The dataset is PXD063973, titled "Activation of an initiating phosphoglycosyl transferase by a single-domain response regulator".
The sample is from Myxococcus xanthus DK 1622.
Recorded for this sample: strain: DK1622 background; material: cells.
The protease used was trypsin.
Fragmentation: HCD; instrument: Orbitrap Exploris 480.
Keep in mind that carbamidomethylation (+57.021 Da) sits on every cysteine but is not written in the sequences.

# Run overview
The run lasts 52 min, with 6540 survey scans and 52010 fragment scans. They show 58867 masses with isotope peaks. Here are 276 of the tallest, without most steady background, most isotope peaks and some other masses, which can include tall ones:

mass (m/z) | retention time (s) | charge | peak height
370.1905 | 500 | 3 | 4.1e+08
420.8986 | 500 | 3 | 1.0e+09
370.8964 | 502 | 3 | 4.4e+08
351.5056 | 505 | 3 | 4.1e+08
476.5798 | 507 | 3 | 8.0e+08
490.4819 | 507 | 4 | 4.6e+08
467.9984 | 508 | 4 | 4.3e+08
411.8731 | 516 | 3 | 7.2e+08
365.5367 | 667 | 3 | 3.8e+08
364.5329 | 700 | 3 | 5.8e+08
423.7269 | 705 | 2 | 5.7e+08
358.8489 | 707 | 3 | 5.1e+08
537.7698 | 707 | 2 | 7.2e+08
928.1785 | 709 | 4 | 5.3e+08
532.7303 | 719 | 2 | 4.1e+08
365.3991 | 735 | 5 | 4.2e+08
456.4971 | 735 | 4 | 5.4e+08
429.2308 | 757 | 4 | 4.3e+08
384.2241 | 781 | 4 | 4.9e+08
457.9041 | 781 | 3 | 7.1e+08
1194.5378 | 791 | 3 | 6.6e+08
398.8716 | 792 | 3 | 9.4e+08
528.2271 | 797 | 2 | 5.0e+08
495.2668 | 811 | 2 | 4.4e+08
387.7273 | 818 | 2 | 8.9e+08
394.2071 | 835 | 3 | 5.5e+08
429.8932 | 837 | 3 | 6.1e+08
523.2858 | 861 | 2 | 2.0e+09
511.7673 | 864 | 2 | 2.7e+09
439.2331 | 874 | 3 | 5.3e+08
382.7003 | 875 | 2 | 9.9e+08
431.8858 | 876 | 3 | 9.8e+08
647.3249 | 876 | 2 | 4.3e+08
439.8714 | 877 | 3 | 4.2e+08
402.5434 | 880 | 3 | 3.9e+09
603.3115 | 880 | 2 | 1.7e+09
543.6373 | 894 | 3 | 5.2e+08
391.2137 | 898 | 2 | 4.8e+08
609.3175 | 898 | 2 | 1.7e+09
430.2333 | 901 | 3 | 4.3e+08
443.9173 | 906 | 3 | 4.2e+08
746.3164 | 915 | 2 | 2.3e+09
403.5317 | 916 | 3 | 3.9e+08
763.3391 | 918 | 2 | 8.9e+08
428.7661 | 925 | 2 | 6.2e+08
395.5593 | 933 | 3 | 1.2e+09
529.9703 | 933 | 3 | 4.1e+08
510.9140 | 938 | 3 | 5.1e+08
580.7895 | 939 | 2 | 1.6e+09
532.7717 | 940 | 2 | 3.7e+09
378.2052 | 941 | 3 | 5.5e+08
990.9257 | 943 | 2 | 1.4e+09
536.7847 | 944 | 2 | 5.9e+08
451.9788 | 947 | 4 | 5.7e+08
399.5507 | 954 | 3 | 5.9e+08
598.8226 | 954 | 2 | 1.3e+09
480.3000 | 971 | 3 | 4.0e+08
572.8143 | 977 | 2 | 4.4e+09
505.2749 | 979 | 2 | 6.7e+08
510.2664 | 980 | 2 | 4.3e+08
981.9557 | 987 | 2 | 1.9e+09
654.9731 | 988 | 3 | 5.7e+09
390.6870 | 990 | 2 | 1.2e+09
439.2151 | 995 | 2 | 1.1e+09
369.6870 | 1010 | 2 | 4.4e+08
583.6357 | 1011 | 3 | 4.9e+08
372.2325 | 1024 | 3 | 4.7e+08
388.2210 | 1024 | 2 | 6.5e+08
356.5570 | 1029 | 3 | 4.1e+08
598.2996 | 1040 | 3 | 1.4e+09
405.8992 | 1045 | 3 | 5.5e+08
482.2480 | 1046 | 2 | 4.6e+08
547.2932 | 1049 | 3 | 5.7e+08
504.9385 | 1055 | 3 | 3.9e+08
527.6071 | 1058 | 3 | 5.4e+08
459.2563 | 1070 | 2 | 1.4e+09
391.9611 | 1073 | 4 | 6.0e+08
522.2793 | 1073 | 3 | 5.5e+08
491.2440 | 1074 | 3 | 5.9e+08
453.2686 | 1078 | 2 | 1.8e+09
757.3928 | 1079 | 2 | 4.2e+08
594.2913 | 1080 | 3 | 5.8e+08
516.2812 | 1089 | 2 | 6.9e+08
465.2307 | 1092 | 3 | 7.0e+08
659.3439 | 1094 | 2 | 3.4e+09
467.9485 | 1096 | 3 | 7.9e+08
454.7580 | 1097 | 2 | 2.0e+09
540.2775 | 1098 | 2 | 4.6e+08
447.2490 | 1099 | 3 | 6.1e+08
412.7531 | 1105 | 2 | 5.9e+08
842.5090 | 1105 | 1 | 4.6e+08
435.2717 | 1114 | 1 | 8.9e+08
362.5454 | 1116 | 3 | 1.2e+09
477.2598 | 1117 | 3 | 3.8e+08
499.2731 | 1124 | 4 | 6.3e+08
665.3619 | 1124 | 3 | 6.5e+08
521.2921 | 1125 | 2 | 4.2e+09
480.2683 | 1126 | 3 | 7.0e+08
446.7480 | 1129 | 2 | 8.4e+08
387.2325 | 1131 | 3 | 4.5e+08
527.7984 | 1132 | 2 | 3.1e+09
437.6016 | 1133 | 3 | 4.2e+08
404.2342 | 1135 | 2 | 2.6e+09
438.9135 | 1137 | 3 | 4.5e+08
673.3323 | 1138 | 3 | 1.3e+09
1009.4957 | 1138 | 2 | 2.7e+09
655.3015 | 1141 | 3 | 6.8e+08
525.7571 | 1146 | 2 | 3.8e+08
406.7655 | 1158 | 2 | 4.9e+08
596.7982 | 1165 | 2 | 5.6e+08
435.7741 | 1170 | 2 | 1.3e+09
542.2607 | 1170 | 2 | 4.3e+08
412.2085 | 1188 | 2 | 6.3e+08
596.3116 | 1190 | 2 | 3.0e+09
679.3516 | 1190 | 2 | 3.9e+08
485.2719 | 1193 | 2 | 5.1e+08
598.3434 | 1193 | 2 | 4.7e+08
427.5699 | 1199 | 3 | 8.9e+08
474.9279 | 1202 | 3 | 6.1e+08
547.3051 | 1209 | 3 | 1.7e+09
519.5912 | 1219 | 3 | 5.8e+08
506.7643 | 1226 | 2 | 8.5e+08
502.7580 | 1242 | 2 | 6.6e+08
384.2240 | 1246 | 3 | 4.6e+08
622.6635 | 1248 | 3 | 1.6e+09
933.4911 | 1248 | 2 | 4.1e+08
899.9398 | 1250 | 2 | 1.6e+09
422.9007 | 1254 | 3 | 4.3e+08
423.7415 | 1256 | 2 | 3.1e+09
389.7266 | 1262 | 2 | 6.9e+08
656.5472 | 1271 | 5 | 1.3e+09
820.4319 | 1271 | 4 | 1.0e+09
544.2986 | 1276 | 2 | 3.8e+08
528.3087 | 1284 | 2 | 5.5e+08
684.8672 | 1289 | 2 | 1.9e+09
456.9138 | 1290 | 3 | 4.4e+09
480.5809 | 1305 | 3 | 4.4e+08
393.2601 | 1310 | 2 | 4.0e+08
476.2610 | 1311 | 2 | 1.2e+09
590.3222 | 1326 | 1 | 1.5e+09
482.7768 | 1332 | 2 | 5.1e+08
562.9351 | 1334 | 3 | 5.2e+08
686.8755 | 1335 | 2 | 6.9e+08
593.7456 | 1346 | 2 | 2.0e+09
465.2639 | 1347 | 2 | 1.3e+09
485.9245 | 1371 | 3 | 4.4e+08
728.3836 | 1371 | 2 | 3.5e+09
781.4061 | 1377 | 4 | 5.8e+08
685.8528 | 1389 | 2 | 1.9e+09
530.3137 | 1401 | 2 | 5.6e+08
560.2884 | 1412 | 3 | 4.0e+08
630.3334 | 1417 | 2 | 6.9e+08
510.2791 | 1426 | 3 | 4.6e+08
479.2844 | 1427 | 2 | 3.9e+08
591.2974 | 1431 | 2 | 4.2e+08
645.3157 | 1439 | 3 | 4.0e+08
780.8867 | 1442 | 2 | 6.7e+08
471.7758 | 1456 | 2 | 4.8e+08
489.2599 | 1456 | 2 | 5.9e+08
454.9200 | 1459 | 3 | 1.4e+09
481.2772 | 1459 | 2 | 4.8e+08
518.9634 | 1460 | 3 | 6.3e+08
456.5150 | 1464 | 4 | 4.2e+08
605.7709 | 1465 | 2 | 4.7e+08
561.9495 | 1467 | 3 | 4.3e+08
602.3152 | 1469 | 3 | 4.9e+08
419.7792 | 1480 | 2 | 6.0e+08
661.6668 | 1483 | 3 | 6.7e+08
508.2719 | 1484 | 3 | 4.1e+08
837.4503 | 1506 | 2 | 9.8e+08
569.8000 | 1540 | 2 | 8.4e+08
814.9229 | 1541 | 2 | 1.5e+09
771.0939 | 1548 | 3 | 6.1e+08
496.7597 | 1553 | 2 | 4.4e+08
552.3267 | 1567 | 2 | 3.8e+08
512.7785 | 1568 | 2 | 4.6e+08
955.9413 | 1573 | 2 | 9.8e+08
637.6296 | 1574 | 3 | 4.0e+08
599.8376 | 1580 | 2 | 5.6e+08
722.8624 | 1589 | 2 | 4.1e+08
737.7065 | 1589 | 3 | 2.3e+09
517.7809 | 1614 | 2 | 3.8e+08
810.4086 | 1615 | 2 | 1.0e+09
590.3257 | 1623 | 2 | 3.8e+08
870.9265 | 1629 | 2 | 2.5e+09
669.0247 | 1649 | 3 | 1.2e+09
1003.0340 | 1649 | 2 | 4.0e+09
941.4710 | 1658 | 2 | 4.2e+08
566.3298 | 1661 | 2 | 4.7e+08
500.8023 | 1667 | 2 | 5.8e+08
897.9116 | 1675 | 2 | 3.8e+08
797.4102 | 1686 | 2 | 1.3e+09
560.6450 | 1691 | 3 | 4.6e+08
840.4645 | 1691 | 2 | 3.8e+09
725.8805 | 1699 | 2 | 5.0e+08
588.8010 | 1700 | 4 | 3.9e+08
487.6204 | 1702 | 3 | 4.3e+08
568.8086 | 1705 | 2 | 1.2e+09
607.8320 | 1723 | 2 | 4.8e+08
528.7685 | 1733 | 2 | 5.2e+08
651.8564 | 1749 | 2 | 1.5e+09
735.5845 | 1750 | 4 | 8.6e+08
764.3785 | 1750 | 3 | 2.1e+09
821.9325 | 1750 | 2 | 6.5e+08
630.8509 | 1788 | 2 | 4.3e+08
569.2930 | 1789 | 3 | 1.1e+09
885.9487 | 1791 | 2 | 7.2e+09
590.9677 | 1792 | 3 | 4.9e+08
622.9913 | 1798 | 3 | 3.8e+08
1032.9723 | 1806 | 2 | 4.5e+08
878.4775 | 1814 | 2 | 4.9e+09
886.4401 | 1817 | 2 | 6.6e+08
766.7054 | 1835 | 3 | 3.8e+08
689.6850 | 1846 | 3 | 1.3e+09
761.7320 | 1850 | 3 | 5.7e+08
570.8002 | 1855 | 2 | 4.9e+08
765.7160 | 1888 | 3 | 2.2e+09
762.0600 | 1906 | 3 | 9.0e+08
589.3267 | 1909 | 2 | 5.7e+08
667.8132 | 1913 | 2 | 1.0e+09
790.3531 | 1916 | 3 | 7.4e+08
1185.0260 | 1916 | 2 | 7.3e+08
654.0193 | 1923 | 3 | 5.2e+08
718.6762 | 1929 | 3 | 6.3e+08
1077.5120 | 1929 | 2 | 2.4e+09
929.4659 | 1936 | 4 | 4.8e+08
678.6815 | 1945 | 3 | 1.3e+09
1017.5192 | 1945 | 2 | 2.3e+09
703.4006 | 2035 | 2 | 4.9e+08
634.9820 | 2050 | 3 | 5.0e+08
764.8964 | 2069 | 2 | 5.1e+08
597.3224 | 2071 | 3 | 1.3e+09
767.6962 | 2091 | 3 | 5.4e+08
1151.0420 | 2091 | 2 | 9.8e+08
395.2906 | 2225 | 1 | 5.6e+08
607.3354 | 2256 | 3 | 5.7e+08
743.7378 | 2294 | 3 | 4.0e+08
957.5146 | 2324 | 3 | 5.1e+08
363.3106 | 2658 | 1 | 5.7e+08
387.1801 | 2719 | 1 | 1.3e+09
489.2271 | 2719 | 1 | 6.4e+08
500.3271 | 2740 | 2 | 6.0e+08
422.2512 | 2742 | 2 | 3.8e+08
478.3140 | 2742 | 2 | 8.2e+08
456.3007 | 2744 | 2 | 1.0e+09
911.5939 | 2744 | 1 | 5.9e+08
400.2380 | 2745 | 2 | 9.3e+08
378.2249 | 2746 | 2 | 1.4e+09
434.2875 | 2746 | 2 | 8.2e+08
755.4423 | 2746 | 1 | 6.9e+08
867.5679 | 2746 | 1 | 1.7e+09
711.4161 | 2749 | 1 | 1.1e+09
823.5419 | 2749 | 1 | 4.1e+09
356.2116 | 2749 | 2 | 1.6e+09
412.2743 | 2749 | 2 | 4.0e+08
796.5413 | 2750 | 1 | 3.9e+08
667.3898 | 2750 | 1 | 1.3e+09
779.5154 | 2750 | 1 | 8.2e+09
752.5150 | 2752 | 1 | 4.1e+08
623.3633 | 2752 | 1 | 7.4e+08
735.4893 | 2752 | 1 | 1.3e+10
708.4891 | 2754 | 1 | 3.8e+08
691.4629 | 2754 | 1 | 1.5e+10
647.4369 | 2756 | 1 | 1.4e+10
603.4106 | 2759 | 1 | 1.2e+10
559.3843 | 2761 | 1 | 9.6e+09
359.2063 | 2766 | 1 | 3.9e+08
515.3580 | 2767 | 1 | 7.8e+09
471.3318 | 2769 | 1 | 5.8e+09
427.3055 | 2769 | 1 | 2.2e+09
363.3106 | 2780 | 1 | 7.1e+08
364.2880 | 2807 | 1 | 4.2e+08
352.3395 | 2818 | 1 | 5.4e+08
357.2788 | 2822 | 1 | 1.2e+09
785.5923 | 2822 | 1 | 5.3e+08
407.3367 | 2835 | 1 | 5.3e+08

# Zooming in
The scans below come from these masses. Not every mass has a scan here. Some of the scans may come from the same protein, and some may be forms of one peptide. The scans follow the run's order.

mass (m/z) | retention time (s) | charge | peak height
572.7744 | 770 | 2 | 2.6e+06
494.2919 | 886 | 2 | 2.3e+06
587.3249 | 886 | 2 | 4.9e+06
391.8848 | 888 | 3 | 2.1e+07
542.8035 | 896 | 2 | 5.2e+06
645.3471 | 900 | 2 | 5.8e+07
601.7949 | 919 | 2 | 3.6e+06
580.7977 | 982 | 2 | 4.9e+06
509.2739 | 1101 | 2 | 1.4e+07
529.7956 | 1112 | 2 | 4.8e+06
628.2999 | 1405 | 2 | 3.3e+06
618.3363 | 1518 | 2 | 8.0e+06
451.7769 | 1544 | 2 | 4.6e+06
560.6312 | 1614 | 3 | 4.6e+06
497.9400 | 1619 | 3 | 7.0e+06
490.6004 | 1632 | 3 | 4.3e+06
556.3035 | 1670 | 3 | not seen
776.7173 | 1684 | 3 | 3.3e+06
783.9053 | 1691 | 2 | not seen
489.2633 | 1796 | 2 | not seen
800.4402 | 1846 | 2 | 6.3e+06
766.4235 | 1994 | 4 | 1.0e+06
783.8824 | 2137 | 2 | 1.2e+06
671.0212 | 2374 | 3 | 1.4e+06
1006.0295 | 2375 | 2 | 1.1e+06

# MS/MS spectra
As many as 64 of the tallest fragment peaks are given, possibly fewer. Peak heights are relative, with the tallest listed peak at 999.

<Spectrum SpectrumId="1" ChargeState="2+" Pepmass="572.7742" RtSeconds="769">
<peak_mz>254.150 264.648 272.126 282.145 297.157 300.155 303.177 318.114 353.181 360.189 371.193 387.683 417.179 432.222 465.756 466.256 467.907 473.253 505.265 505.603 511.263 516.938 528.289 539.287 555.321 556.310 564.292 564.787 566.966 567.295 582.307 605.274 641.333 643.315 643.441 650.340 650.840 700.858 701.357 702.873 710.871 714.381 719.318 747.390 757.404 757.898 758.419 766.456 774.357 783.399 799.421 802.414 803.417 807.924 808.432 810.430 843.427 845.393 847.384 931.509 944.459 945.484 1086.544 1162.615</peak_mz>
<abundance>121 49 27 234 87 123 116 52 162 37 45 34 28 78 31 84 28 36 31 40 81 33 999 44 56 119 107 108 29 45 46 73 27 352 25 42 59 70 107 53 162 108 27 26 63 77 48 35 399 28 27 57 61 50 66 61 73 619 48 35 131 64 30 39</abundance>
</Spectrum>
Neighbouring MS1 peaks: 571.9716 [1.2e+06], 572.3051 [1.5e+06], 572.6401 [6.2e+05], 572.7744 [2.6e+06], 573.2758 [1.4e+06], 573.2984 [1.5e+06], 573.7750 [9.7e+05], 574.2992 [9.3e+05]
Proposed peptides:
  EAVAMDPQQR (confidence 0.99)
Protein: Polyketide synthase (MXAN_4527, Q1D3S8)
Identified fragments:
282.145  b3-H2O
300.155  b3
303.177  y2
318.114  internal-AMD
353.181  b4-H2O
371.193  b4
387.683  y6 2+
417.179  internal-VAMD
511.263  y4-NH3
528.289  y4
643.315  y5
774.357  y6
845.393  y7
944.459  y8

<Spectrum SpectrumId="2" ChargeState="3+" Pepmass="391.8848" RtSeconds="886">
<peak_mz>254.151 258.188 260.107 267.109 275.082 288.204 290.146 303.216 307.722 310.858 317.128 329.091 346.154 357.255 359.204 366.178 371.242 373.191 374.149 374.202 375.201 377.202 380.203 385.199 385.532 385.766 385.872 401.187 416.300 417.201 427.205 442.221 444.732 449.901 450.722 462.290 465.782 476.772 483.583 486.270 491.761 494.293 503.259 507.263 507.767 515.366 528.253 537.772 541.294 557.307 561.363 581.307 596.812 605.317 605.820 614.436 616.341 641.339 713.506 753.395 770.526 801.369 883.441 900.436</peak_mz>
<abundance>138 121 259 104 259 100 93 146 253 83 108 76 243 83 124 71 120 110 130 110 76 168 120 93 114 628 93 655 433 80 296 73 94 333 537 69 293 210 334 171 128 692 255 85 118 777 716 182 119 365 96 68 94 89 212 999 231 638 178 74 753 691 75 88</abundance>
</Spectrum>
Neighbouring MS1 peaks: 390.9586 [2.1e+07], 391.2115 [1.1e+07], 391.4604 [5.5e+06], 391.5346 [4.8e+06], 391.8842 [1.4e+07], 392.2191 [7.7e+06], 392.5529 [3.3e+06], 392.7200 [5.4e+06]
Proposed peptides:
  GEGCGVVVLKR (confidence 0.99)
Protein: Polyketide synthase (MXAN_4527, Q1D3S8)
Identified fragments:
258.188  y4 2+
275.082  internal-GCG
303.216  y2
307.722  y5 2+
310.858  y8 3+
317.128  internal-CGV
357.255  y6 2+
374.149  internal-GCGV
385.766  y7 2+
416.300  y3
465.782  y8 2+
491.761  b10-NH3 2+
494.293  y9 2+
515.366  y4
614.436  y5
713.506  y6
770.526  y7
Likely co-fragmented peptide: GTIVCITHDR [z=3] - y2 290.146, y3 427.205, y4 528.253, y5 641.339, y6 801.369, y7 900.436

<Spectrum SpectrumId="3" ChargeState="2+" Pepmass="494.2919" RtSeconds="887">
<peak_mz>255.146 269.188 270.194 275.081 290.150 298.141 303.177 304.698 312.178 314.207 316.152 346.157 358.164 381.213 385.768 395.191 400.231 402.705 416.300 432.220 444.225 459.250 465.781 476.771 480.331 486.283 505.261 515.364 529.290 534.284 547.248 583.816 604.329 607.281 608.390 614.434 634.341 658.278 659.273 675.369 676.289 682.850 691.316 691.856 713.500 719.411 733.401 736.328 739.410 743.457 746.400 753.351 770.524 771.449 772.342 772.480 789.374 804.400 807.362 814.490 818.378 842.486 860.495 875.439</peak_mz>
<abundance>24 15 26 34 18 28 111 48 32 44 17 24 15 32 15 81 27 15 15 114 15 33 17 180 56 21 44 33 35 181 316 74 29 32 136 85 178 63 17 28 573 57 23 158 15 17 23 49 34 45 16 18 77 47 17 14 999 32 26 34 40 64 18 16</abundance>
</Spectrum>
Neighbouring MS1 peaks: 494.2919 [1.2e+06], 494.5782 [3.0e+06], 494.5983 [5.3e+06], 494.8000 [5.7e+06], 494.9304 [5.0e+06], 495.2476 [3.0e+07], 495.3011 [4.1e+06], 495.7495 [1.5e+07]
Against scan 2, this peptide measures about 186.06 Da lighter. Shared peaks include scan 2's y3, y4, y5, y6, y7, y7 2+ and y8 2+.
Proposed peptides:
  GCGVVVLKR (confidence 0.90)
Protein: Polyketide synthase (MXAN_4527, Q1D3S8)
Identified fragments:
275.081  b3
385.768  y7 2+
416.300  y3
465.781  y8 2+
515.364  y4
614.434  y5
713.500  y6
770.524  y7

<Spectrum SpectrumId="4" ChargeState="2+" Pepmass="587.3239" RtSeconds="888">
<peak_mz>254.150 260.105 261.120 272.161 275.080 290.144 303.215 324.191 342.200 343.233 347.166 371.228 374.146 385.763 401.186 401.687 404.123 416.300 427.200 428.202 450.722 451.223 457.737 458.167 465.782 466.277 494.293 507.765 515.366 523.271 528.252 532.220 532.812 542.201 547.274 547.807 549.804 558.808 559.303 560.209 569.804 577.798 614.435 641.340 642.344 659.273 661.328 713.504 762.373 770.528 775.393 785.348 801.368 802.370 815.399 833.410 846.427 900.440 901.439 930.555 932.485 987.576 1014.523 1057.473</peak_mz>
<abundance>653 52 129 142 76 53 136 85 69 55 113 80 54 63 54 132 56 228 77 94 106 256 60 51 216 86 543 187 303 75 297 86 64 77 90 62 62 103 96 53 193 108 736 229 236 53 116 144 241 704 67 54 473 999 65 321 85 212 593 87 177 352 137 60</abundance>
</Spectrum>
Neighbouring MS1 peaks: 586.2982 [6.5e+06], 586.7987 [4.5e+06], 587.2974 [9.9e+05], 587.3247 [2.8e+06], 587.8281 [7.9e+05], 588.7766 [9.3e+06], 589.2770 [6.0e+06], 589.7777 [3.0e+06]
The same neutral mass as scan 2, in a different charge state and at about the same time. Recurring here: that scan's y3, y4, y5, y6, y7, y7 2+, y8 2+ and y9 2+.
Proposed peptides:
  GEGCGVVVLKR (confidence 0.99)
Protein: Polyketide synthase (MXAN_4527, Q1D3S8)
Identified fragments:
275.080  internal-GCG
303.215  y2
374.146  internal-GCGV
385.763  y7 2+
404.123  b4
416.300  y3
465.782  y8 2+
494.293  y9 2+
515.366  y4
532.220  a6
542.201  b6-H2O
549.804  y10-H2O 2+
558.808  y10 2+
560.209  b6
614.435  y5
659.273  b7
713.504  y6
770.528  y7
930.555  y8
987.576  y9
Likely co-fragmented peptide: GTIVCITHDR [z=2] - b3 272.161, y2 290.144, b4 371.228, y4 528.252, y5 641.340, y6 801.368, y7 900.440

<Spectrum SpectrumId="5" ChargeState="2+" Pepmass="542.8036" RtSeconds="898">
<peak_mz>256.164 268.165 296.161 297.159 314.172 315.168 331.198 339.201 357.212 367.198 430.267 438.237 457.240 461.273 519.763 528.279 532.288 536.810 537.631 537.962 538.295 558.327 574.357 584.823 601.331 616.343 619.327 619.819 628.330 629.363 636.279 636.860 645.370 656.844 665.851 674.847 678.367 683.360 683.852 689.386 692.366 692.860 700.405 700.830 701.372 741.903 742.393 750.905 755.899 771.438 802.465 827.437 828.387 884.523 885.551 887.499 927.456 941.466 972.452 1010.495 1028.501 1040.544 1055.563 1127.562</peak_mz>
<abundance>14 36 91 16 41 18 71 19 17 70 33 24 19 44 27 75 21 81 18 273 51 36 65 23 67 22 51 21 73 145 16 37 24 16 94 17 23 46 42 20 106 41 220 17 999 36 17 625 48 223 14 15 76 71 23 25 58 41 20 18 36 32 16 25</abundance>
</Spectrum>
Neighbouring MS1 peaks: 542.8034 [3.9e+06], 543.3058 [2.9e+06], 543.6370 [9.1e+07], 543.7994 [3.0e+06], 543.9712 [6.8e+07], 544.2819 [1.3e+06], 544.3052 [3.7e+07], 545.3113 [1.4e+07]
Proposed peptides:
  EALAAAQVSPK (confidence 0.99)
Protein: Polyketide synthase (MXAN_4527, Q1D3S8)
Identified fragments:
256.164  internal-ALA
296.161  b3-H2O
297.159  internal-QVS-H2O
314.172  b3
315.168  internal-QVS
331.198  y3
367.198  b4-H2O
430.267  y4
438.237  b5-H2O
558.327  y5
629.363  y6
700.405  y7
771.438  y8
884.523  y9
Likely co-fragmented peptide: KVAEENRLDISQVK [z=3] - y4 461.273, y5 574.357, y6 689.386, y7 802.465, b7 827.437

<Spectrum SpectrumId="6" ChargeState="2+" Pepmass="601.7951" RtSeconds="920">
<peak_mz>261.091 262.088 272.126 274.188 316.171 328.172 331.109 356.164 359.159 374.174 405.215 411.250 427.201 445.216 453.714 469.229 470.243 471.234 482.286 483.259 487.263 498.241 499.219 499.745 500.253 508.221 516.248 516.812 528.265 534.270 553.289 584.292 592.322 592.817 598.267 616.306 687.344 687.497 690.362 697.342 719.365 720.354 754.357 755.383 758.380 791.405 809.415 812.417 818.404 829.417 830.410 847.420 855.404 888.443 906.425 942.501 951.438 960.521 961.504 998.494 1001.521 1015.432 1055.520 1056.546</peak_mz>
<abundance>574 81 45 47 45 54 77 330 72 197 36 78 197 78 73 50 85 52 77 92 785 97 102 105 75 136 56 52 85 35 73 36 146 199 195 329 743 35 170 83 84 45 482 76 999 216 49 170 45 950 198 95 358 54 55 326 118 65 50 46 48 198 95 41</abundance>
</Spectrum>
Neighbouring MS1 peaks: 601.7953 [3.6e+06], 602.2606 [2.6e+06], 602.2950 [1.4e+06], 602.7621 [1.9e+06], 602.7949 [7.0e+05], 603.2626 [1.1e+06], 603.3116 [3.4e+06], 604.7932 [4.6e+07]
Proposed peptides:
  EMLAAAEPSQR (confidence 0.99)
Protein: Polyketide synthase (MXAN_4527, Q1D3S8)
Identified fragments:
261.091  b2
272.126  internal-AAE
316.171  internal-MLA
356.164  b3-H2O
374.174  b3
427.201  b4-H2O
445.216  b4
487.263  y4
498.241  b5-H2O
516.248  b5
528.265  y10-H2O 2+
616.306  y5
687.344  y6
758.380  y7
829.417  y8
942.501  y9

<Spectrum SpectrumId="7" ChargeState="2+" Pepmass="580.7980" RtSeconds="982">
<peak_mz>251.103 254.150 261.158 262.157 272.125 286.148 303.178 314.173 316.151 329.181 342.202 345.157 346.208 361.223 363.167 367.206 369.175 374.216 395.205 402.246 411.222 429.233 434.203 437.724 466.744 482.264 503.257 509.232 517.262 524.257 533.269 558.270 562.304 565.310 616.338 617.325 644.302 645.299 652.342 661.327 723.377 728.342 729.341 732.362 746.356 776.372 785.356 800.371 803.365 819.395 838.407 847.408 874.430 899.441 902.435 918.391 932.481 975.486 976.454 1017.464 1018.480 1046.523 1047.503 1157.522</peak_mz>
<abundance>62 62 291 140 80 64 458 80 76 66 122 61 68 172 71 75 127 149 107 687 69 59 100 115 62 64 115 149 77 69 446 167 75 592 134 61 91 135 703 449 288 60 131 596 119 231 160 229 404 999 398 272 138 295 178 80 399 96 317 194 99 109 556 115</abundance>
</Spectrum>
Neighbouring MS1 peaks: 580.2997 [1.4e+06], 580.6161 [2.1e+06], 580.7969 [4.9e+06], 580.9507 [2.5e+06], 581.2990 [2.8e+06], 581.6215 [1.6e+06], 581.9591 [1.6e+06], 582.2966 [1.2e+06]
Proposed peptides:
  IDLSAQGDVSR (confidence 0.99)
Protein: Polyketide synthase (MXAN_4527, Q1D3S8)
Identified fragments:
272.125  internal-GDV
316.151  internal-DLS
342.202  b3
361.223  y3
411.222  b4-H2O
429.233  b4
466.744  y9 2+
482.264  b5-H2O
524.257  y10 2+
533.269  y5
644.302  y6-NH3
661.327  y6
732.362  y7
800.371  b8
819.395  y8
899.441  b9
932.481  y9
1047.503  y10
Likely co-fragmented peptide: VSAHYSTGVDASYVAGR [z=3] - y3 303.178, b4 395.205, y4 402.246, b5 558.270, y5 565.310, b6 645.299, y6 652.342, y7 723.377, b8 803.365, y8 838.407, b9 902.435, b10 1017.464

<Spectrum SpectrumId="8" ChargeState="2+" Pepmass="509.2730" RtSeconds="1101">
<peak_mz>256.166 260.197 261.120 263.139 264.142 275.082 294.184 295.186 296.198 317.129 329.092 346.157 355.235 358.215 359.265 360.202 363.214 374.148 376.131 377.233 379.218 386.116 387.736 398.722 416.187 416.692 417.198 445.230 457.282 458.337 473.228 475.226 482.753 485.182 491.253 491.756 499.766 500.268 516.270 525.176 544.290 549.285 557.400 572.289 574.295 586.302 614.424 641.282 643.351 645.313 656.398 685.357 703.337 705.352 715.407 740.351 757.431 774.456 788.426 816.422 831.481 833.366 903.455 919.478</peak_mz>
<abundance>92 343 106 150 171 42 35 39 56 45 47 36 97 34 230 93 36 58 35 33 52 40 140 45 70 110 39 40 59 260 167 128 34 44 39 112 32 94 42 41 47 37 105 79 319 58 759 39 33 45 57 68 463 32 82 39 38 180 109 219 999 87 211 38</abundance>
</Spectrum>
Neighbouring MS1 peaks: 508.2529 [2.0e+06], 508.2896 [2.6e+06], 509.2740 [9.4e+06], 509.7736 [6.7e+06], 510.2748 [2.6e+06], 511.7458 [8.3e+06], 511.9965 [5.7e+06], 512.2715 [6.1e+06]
Against scan 2, the neutral mass is about 156.10 Da lighter. Moved by the same mass: that scan's y3 to 260.197 (y2 here), y4 to 359.265 (y3 here), y5 to 458.337 (y4 here), y6 to 557.400 (y5 here), y7 to 614.424 (y6 here).
Proposed peptides:
  GEGCGVVVLK (confidence 0.99)
Protein: Polyketide synthase (MXAN_4527, Q1D3S8)
Identified fragments:
256.166  internal-GVV
260.197  y2
275.082  internal-GCG
317.129  internal-CGV
355.235  internal-GVVV
359.265  y3
374.148  internal-GCGV
379.218  y7-NH3 2+
386.116  b4-H2O
387.736  y7 2+
458.337  y4
500.268  precursor-H2O 2+
557.400  y5
614.424  y6
641.282  b7-H2O
740.351  b8-H2O
757.431  y7-NH3
774.456  y7
831.481  y8

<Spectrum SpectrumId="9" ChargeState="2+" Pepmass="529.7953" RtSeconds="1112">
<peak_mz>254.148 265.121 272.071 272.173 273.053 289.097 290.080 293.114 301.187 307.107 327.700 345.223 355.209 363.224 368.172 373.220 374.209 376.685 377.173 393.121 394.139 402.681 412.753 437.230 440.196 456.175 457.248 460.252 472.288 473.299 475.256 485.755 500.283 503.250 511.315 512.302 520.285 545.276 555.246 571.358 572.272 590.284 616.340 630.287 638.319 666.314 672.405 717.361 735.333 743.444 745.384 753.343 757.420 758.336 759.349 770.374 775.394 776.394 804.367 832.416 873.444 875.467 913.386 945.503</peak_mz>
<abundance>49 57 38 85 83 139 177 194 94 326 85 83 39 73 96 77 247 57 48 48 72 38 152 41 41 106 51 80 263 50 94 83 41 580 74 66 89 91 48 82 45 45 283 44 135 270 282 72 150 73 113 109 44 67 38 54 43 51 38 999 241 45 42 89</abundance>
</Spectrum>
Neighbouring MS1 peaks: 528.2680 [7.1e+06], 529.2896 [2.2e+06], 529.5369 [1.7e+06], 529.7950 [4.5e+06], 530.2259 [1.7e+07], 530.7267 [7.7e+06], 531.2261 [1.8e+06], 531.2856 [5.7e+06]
Proposed peptides:
  LLSEGVDAVR (confidence 0.99)
Protein: Polyketide synthase (MXAN_4527, Q1D3S8)
Identified fragments:
345.223  y3
460.252  y4
616.340  y6
745.384  y7
832.416  y8
945.503  y9

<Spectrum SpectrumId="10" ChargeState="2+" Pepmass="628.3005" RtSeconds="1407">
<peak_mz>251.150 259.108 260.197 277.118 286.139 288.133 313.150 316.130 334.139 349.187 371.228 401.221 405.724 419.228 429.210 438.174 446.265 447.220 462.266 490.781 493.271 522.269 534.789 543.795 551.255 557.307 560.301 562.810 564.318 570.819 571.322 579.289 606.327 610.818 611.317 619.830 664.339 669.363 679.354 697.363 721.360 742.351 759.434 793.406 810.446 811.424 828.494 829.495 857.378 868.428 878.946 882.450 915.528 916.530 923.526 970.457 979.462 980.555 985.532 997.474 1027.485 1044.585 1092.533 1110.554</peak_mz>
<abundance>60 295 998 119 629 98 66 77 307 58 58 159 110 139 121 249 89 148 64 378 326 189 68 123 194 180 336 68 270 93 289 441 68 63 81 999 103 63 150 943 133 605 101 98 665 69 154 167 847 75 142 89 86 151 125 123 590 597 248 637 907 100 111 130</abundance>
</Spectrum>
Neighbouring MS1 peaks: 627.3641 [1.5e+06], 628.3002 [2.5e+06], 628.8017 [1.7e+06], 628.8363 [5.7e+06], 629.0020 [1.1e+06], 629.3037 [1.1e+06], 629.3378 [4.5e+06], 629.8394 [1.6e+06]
Proposed peptides:
  DIGLDYGPSYR (confidence 0.99)
Protein: Polyketide synthase (MXAN_4527, Q1D3S8)
Identified fragments:
286.139  b3
522.269  y4
579.289  y5
742.351  y6
857.378  y7
970.457  y8
1027.485  y9
Likely co-fragmented peptide: EFGLLHNADLK [z=2] - y2 260.197, b2 277.118, b3 334.139, b4 447.220, y5 560.301, b6 697.363, y7 810.446, b8 882.450, y8 923.526, y9 980.555, b9 997.474, b10 1110.554

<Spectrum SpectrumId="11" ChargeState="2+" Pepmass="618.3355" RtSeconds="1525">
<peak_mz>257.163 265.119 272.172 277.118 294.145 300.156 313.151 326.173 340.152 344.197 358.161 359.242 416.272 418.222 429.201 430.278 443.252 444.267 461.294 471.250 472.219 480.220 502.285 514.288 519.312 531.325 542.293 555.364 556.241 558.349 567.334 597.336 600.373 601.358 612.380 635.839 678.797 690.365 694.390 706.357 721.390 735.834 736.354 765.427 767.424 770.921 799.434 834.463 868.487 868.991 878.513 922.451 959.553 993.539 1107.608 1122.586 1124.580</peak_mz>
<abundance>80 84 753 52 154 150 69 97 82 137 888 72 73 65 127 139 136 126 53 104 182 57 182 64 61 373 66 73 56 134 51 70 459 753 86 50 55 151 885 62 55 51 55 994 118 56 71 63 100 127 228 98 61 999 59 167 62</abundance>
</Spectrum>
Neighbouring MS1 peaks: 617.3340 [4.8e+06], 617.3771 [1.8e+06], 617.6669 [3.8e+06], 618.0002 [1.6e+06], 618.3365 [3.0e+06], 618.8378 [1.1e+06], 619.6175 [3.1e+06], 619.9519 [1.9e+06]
Proposed peptides:
  LEDLAYTAALR (confidence 0.99)
Protein: Polyketide synthase (MXAN_4527, Q1D3S8)
Identified fragments:
257.163  y5-H2O 2+
265.119  internal-YT
300.156  internal-DLA
340.152  b3-H2O
358.161  b3
359.242  y3
429.201  internal-EDLA
430.278  y4
443.252  a4
471.250  b4
531.325  y5
694.390  y6
765.427  y7
878.513  y8
993.539  y9
1122.586  y10

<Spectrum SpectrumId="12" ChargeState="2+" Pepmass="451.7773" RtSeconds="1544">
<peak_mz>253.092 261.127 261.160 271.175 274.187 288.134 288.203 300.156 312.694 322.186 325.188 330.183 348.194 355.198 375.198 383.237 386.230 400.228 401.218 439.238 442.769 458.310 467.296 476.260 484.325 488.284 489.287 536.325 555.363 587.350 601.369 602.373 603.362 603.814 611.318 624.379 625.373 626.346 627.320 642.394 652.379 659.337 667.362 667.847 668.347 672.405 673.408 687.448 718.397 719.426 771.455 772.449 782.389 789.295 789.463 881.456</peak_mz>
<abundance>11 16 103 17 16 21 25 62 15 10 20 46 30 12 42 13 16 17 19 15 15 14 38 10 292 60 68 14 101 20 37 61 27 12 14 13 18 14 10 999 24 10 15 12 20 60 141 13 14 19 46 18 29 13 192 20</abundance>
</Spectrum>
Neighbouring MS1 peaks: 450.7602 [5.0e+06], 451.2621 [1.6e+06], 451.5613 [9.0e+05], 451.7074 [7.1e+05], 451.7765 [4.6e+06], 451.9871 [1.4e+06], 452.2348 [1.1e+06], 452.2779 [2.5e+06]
Proposed peptides:
  LFSAPVLR (confidence 0.99)
Protein: Polyketide synthase (MXAN_4527, Q1D3S8)
Identified fragments:
261.160  b2
271.175  y2-NH3
288.203  y2
312.694  y6-H2O 2+
330.183  b3-H2O
348.194  b3
355.198  internal-SAPV
386.230  y7-H2O 2+
401.218  b4-H2O
442.769  precursor-H2O 2+
467.296  y4-NH3
484.325  y4
555.363  y5
624.379  y6-H2O
625.373  y6-NH3
642.394  y6
771.455  y7-H2O
789.463  y7

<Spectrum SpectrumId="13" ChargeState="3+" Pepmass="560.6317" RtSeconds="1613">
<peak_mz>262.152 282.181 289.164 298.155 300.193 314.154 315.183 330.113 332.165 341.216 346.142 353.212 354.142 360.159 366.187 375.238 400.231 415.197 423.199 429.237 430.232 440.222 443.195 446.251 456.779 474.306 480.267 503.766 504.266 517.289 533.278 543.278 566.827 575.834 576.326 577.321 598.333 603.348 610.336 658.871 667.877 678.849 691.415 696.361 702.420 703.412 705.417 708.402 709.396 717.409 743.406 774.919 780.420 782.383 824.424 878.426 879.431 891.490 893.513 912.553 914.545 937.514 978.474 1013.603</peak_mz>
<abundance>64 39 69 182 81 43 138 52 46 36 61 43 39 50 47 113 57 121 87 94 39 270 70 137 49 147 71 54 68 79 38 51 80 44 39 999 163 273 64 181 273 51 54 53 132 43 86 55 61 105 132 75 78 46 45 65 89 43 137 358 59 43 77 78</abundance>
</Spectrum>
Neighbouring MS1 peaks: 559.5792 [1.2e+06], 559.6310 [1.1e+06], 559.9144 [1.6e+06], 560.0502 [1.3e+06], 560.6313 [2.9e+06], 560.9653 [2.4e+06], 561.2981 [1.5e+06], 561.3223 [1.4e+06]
Proposed peptides:
  MDVPSHTPLVEVISR (confidence 0.99)
Protein: Polyketide synthase (MXAN_4527, Q1D3S8)
Identified fragments:
262.152  y2
282.181  internal-VIS-H2O
300.193  internal-VIS
346.142  b3
375.238  y3
423.199  internal-PSHT
429.237  internal-EVIS
443.195  b4
456.779  y8 2+
474.306  y4
566.827  y10-H2O 2+
575.834  y10 2+
603.348  y5
610.336  y11-H2O 2+
658.871  y12-H2O 2+
667.877  y12 2+
702.420  y6
708.402  y13-H2O 2+
717.409  y13 2+
774.919  y14 2+
912.553  y8
978.474  b9
1013.603  y9

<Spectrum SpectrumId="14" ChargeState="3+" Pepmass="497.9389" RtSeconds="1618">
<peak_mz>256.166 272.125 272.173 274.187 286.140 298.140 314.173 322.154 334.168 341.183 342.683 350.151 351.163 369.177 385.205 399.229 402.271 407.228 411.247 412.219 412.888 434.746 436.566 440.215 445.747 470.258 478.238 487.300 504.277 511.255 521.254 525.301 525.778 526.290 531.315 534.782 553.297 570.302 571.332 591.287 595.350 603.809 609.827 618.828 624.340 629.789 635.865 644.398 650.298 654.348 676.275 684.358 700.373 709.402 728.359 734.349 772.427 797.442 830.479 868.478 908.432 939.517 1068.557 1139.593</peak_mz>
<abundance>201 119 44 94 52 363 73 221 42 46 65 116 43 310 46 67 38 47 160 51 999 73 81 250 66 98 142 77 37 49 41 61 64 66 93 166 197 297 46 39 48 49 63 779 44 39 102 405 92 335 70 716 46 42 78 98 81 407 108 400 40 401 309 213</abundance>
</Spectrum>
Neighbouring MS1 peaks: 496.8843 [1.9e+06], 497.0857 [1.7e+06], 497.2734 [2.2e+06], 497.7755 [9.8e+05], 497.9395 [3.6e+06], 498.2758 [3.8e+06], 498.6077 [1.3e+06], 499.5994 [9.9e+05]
Proposed peptides:
  ALAPAEAALWSHVR (confidence 0.99)
Protein: Polyketide synthase (MXAN_4527, Q1D3S8)
Identified fragments:
256.166  b3
272.125  internal-AEA
274.187  y2
298.140  internal-PAE
334.168  y5-NH3 2+
342.683  y5 2+
369.177  internal-APAE
385.205  internal-EAAL
399.229  y6 2+
411.247  y3
412.888  y11 3+
434.746  y7 2+
436.566  y12 3+
440.215  internal-PAEAA
470.258  y8 2+
525.301  a6
525.778  y9-H2O 2+
534.782  y9 2+
553.297  b6
570.302  y10 2+
618.828  y11 2+
624.340  b7
654.348  y12 2+
684.358  y5
797.442  y6
868.478  y7
939.517  y8
1068.557  y9
1139.593  y10

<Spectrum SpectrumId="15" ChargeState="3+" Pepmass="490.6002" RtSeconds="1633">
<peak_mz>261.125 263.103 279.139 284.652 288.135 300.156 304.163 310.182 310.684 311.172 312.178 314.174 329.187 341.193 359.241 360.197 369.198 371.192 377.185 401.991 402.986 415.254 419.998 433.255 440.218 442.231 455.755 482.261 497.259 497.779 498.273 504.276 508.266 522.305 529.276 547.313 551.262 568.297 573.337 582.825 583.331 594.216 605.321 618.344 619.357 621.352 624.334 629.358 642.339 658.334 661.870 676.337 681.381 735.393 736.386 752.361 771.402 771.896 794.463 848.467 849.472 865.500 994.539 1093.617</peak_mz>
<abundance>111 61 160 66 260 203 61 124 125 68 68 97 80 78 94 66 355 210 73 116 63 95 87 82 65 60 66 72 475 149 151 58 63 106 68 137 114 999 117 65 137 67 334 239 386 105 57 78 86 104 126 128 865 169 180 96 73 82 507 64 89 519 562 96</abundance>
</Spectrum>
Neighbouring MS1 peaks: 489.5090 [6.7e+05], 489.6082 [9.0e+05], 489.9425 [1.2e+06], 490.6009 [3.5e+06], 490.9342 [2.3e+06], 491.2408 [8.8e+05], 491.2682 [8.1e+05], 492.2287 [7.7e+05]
Proposed peptides:
  FSAAVEALLAQGHR (confidence 0.99)
Protein: Polyketide synthase (MXAN_4527, Q1D3S8)
Identified fragments:
284.652  y5 2+
288.135  b3-H2O
300.156  internal-AVE
312.178  y2
314.174  internal-EAL
341.193  y6 2+
369.198  y3
371.192  internal-AAVE
377.185  b4
433.255  y8 2+
497.259  y4
497.779  y9 2+
547.313  y10 2+
551.262  y5-NH3
568.297  y5
582.825  y11 2+
618.344  y12 2+
661.870  y13 2+
676.337  b7
681.381  y6
771.402  b8-H2O
794.463  y7
848.467  y8-NH3
865.500  y8
994.539  y9
1093.617  y10

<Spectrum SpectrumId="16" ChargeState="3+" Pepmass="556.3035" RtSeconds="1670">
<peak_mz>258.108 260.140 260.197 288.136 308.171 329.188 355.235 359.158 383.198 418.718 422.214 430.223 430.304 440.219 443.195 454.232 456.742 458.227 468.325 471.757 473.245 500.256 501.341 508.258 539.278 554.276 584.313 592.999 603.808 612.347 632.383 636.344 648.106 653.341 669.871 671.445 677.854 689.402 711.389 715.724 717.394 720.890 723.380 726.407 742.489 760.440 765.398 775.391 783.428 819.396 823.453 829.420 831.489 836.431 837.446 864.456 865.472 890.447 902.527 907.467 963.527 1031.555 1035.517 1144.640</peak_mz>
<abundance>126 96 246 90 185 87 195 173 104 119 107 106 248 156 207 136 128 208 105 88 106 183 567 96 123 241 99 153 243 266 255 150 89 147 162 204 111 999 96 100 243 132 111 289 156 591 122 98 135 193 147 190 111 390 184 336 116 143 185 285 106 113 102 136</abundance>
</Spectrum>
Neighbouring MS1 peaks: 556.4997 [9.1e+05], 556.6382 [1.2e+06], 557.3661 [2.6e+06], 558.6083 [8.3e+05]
Proposed peptides:
  TNIGHLEAAAGMAGLIK (confidence 0.99)
Protein: Polyketide synthase (MXAN_4527, Q1D3S8)
Identified fragments:
260.197  y2
308.171  internal-IGH
329.188  b3
355.235  internal-AGLI
383.198  b7 2+
418.718  b8 2+
422.214  internal-NIGH
430.304  y4
454.232  b9 2+
501.341  y5
632.383  y6
636.344  b6
669.871  y14 2+
689.402  y7
717.394  y15-H2O 2+
726.407  y15 2+
760.440  y8
765.398  b7
783.428  y16 2+
819.396  b8-NH3
831.489  y9
836.431  b8
890.447  b9-NH3
902.527  y10
907.467  b9
1031.555  y11
1035.517  b11
1144.640  y12

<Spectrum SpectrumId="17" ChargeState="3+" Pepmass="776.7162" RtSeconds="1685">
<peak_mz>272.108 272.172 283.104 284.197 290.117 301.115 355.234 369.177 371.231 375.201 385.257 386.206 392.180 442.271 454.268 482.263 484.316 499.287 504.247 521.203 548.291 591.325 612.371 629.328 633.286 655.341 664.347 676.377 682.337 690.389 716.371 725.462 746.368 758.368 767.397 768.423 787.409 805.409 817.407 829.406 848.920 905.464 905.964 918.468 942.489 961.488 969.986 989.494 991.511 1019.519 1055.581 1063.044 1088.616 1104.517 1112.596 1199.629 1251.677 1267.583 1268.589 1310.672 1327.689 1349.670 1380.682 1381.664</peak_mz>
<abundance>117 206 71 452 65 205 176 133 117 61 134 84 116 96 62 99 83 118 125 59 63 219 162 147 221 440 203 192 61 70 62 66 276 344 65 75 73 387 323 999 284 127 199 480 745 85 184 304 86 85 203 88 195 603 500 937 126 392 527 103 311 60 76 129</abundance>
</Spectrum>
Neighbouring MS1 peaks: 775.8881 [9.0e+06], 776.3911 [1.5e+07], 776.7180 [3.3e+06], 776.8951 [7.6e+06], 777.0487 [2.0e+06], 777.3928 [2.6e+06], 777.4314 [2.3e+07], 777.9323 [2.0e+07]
Proposed peptides:
  MASVELSPDEAQHELVPYVGR selected as M+1 (confidence 0.90)
Protein: Polyketide synthase (MXAN_4527, Q1D3S8)
Identified fragments:
272.108  b3-H2O
290.117  b3
591.325  y5
690.389  y6
805.409  y14 2+
848.920  y15 2+
905.464  y16 2+
905.964  y16 2+ M+1
969.986  y17 2+
1019.519  y18 2+
1063.044  y19 2+
1380.682  y12-NH3

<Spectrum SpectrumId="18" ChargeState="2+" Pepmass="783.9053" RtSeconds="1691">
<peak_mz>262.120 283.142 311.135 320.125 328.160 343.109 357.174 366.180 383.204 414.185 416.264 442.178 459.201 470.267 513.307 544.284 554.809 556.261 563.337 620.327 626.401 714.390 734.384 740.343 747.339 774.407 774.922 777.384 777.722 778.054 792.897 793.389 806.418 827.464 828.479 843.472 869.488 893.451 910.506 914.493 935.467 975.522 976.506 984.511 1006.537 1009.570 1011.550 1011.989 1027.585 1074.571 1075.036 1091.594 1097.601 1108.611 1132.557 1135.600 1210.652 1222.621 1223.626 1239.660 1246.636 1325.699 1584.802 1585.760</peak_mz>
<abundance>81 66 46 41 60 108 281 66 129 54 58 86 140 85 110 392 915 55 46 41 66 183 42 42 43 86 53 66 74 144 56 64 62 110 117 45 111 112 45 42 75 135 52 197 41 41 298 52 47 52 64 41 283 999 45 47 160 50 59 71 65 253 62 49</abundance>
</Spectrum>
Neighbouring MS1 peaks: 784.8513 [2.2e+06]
Proposed peptides:
  GVGNMPPAQALDALGR (confidence 0.90)
Protein: Polyketide synthase (MXAN_4527, Q1D3S8)
Identified fragments:
311.135  b4-NH3
328.160  b4
416.264  y4
442.178  b5-NH3
459.201  b5
554.809  y11 2+
556.261  b6
620.327  y12 2+
843.472  y8
914.493  y9
1011.550  y10
1091.594  y11-NH3
1108.611  y11
1222.621  y12-NH3
1223.626  y12-NH3 M+1
1239.660  y12

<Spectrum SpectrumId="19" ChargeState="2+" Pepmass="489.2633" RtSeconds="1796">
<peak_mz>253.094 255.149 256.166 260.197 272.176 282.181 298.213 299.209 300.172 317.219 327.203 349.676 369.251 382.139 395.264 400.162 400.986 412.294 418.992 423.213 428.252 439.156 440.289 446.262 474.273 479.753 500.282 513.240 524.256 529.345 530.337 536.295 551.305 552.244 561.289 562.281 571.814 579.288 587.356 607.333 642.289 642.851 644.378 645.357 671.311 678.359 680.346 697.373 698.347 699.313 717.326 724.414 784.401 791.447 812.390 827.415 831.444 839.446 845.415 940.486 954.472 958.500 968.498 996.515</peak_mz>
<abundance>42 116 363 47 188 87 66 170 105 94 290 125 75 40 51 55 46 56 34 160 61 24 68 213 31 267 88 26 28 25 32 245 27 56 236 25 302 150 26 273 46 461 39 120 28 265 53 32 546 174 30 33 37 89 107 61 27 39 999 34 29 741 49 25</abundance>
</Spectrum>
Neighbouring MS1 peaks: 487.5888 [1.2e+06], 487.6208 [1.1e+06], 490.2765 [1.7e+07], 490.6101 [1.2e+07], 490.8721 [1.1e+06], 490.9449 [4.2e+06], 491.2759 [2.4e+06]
Proposed peptides:
  WLVFADAR (confidence 0.90)
Protein: Polyketide synthase (MXAN_4527, Q1D3S8)
Identified fragments:
272.176  a2
300.172  b2
561.289  y5-H2O
579.288  y5
678.359  y6
791.447  y7

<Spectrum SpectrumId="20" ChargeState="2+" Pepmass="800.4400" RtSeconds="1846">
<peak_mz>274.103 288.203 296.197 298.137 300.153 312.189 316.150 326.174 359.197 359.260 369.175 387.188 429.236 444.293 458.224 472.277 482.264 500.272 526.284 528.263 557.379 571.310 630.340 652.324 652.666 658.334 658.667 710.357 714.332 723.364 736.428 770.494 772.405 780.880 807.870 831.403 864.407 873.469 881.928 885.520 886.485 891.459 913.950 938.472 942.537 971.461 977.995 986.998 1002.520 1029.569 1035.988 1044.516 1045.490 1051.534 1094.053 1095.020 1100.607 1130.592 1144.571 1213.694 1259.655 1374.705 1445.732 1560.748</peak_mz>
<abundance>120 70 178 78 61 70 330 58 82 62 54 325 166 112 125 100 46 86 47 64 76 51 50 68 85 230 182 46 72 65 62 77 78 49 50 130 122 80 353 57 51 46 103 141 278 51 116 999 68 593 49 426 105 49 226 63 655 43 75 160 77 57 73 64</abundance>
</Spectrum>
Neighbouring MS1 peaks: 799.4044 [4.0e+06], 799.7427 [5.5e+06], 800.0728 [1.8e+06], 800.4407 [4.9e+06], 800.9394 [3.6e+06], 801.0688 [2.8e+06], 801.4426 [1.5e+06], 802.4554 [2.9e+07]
Proposed peptides:
  LSDALASGDNVLGVIR (confidence 0.99)
Protein: Polyketide synthase (MXAN_4527, Q1D3S8)
Identified fragments:
274.103  internal-SDA
288.203  y2
298.137  b3-H2O
316.150  b3
369.175  b4-H2O
387.188  b4
444.293  y4
472.277  a5
482.264  b5-H2O
500.272  b5
557.379  y5
571.310  b6
658.334  b7
770.494  y7
885.520  y8
942.537  y9
1029.569  y10
1100.607  y11
1213.694  y12

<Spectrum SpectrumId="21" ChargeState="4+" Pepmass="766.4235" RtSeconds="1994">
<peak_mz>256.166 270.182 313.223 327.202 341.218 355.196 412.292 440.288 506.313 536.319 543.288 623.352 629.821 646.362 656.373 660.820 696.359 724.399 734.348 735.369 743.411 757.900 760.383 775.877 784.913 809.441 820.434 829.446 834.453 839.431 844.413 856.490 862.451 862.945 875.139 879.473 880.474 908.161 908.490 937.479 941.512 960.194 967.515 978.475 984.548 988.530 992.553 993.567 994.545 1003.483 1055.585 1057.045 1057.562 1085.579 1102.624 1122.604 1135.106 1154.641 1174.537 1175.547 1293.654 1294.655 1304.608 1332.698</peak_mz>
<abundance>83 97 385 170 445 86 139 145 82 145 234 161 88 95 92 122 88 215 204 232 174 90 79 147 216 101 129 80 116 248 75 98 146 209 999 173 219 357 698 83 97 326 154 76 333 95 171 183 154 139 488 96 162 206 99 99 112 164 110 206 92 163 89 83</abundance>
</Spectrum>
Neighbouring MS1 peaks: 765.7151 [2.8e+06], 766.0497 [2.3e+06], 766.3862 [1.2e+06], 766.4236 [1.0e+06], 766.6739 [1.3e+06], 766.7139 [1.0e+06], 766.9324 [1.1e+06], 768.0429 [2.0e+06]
Proposed peptides:
  ALGVVPSAVVGHSVGEVAAAHVAGALSLPEAAR (confidence 0.90)
Protein: Polyketide synthase (MXAN_4527, Q1D3S8)
Identified fragments:
256.166  internal-GVV
270.182  internal-LGV
313.223  a4
327.202  internal-AVVG
341.218  b4
355.196  internal-VPSA
412.292  a5
440.288  b5
543.288  y5
646.362  y13 2+
656.373  y6
743.411  y7
856.490  y8
875.139  y28 3+
908.161  y29 3+
908.490  y29 3+ M+1
960.194  y31 3+
967.515  y10-NH3
984.548  y10
988.530  y21 2+
1055.585  y11
1085.579  y23 2+
1135.106  y24 2+
1154.641  y12
Likely co-fragmented peptide: AILAHPEFIEGDYDTSFLTR [z=3] - y4 536.319, y5 623.352, y6 724.399, y7 839.431, b8 879.473, b9 992.553, y10 1174.537, b12 1293.654

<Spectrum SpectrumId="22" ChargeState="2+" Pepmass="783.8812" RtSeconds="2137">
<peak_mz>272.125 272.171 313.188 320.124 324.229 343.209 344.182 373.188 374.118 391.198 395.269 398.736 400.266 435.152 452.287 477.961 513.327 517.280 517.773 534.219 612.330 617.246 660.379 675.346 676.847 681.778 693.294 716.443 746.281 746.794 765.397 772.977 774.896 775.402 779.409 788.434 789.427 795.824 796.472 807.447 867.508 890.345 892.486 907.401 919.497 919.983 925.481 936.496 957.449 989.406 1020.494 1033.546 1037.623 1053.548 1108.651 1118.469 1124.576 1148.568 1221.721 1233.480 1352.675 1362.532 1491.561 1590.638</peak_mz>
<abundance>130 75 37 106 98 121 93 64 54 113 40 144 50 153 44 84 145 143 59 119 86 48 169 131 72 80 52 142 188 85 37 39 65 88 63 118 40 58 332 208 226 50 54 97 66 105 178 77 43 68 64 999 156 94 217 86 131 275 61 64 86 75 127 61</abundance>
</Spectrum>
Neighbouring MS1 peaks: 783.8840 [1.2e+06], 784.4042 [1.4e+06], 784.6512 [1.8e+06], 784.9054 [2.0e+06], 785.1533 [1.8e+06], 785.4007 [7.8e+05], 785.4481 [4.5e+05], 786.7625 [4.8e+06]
Proposed peptides:
  VDGFDPEFFGIAPR (confidence 0.99)
Protein: Polyketide synthase (MXAN_4527, Q1D3S8)
Identified fragments:
272.125  b3
272.171  y2
320.124  internal-DGF
343.209  y3
435.152  internal-DGFD
517.280  y9 2+
534.219  b5
660.379  y6
676.847  y12 2+
807.447  y7
936.496  y8
1033.546  y9
1148.568  y10
1352.675  y12

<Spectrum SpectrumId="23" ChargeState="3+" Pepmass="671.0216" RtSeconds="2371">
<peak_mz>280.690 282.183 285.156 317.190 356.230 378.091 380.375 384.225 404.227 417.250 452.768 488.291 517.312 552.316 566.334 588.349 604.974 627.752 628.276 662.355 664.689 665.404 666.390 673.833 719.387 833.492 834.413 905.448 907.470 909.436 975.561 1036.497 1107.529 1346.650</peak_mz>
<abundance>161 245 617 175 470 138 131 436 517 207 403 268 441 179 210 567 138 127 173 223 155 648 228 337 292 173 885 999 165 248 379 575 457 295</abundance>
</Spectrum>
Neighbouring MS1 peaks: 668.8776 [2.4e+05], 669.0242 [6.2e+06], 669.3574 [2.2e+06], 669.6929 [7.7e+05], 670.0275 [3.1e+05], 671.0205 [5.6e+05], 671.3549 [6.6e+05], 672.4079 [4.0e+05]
Proposed peptides:
  VQGVPALPAAAMADMALSAAR (confidence 0.99)
Protein: Polyketide synthase (MXAN_4527, Q1D3S8)
Identified fragments:
282.183  internal-PAL
285.156  b3
317.190  y3
356.230  a4
384.225  b4
404.227  y4
517.312  y5
552.316  b6
588.349  y6
665.404  b7
673.833  y14 2+
719.387  y7
833.492  b9
834.413  y8
905.448  y9
975.561  b11
1036.497  y10
1107.529  y11
1346.650  y14

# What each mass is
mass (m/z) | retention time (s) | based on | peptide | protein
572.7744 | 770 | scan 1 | EAVAMDPQQR | Polyketide synthase (Q1D3S8)
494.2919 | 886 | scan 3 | GCGVVVLKR | Polyketide synthase (Q1D3S8)
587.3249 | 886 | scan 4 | GEGCGVVVLKR | Polyketide synthase (Q1D3S8)
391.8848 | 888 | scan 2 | GEGCGVVVLKR | Polyketide synthase (Q1D3S8)
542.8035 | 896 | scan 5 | EALAAAQVSPK | Polyketide synthase (Q1D3S8)
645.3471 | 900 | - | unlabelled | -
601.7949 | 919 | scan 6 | EMLAAAEPSQR | Polyketide synthase (Q1D3S8)
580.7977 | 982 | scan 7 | IDLSAQGDVSR | Polyketide synthase (Q1D3S8)
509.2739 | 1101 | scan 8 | GEGCGVVVLK | Polyketide synthase (Q1D3S8)
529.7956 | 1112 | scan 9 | LLSEGVDAVR | Polyketide synthase (Q1D3S8)
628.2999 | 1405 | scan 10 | DIGLDYGPSYR | Polyketide synthase (Q1D3S8)
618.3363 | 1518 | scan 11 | LEDLAYTAALR | Polyketide synthase (Q1D3S8)
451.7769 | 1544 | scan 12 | LFSAPVLR | Polyketide synthase (Q1D3S8)
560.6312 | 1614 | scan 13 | MDVPSHTPLVEVISR | Polyketide synthase (Q1D3S8)
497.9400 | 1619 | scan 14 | ALAPAEAALWSHVR | Polyketide synthase (Q1D3S8)
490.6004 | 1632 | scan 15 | FSAAVEALLAQGHR | Polyketide synthase (Q1D3S8)
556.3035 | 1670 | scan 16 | TNIGHLEAAAGMAGLIK | Polyketide synthase (Q1D3S8)
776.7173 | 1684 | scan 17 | MASVELSPDEAQHELVPYVGR selected as M+1 | Polyketide synthase (Q1D3S8)
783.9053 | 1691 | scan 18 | GVGNMPPAQALDALGR | Polyketide synthase (Q1D3S8)
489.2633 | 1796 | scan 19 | WLVFADAR | Polyketide synthase (Q1D3S8)
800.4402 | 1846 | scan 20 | LSDALASGDNVLGVIR | Polyketide synthase (Q1D3S8)
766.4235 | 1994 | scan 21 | ALGVVPSAVVGHSVGEVAAAHVAGALSLPEAAR | Polyketide synthase (Q1D3S8)
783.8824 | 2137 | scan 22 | VDGFDPEFFGIAPR | Polyketide synthase (Q1D3S8)
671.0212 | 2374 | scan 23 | VQGVPALPAAAMADMALSAAR | Polyketide synthase (Q1D3S8)
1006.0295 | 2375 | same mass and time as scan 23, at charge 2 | VQGVPALPAAAMADMALSAAR | Polyketide synthase (Q1D3S8)

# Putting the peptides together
- Scans 1, 2, 3, 4, 5, 6, 7, 8, 9, 10, 11, 12, 13, 14, 15, 16, 17, 18, 19, 20, 21, 22 and 23: 22 peptides of Polyketide synthase (MXAN_4527, Q1D3S8). These scans cover residues 750-764, 930-940, 959-979, 1023-1030, 1082-1092, 1159-1172, 1248-1255, 1660-1675, 1727-1737, 1870-1879, 1907-1930, 2075-2101, 2128-2138, 2182-2198, 2313-2323, 2449-2481, 2499-2519 and 2620-2633 of its 5182 residues.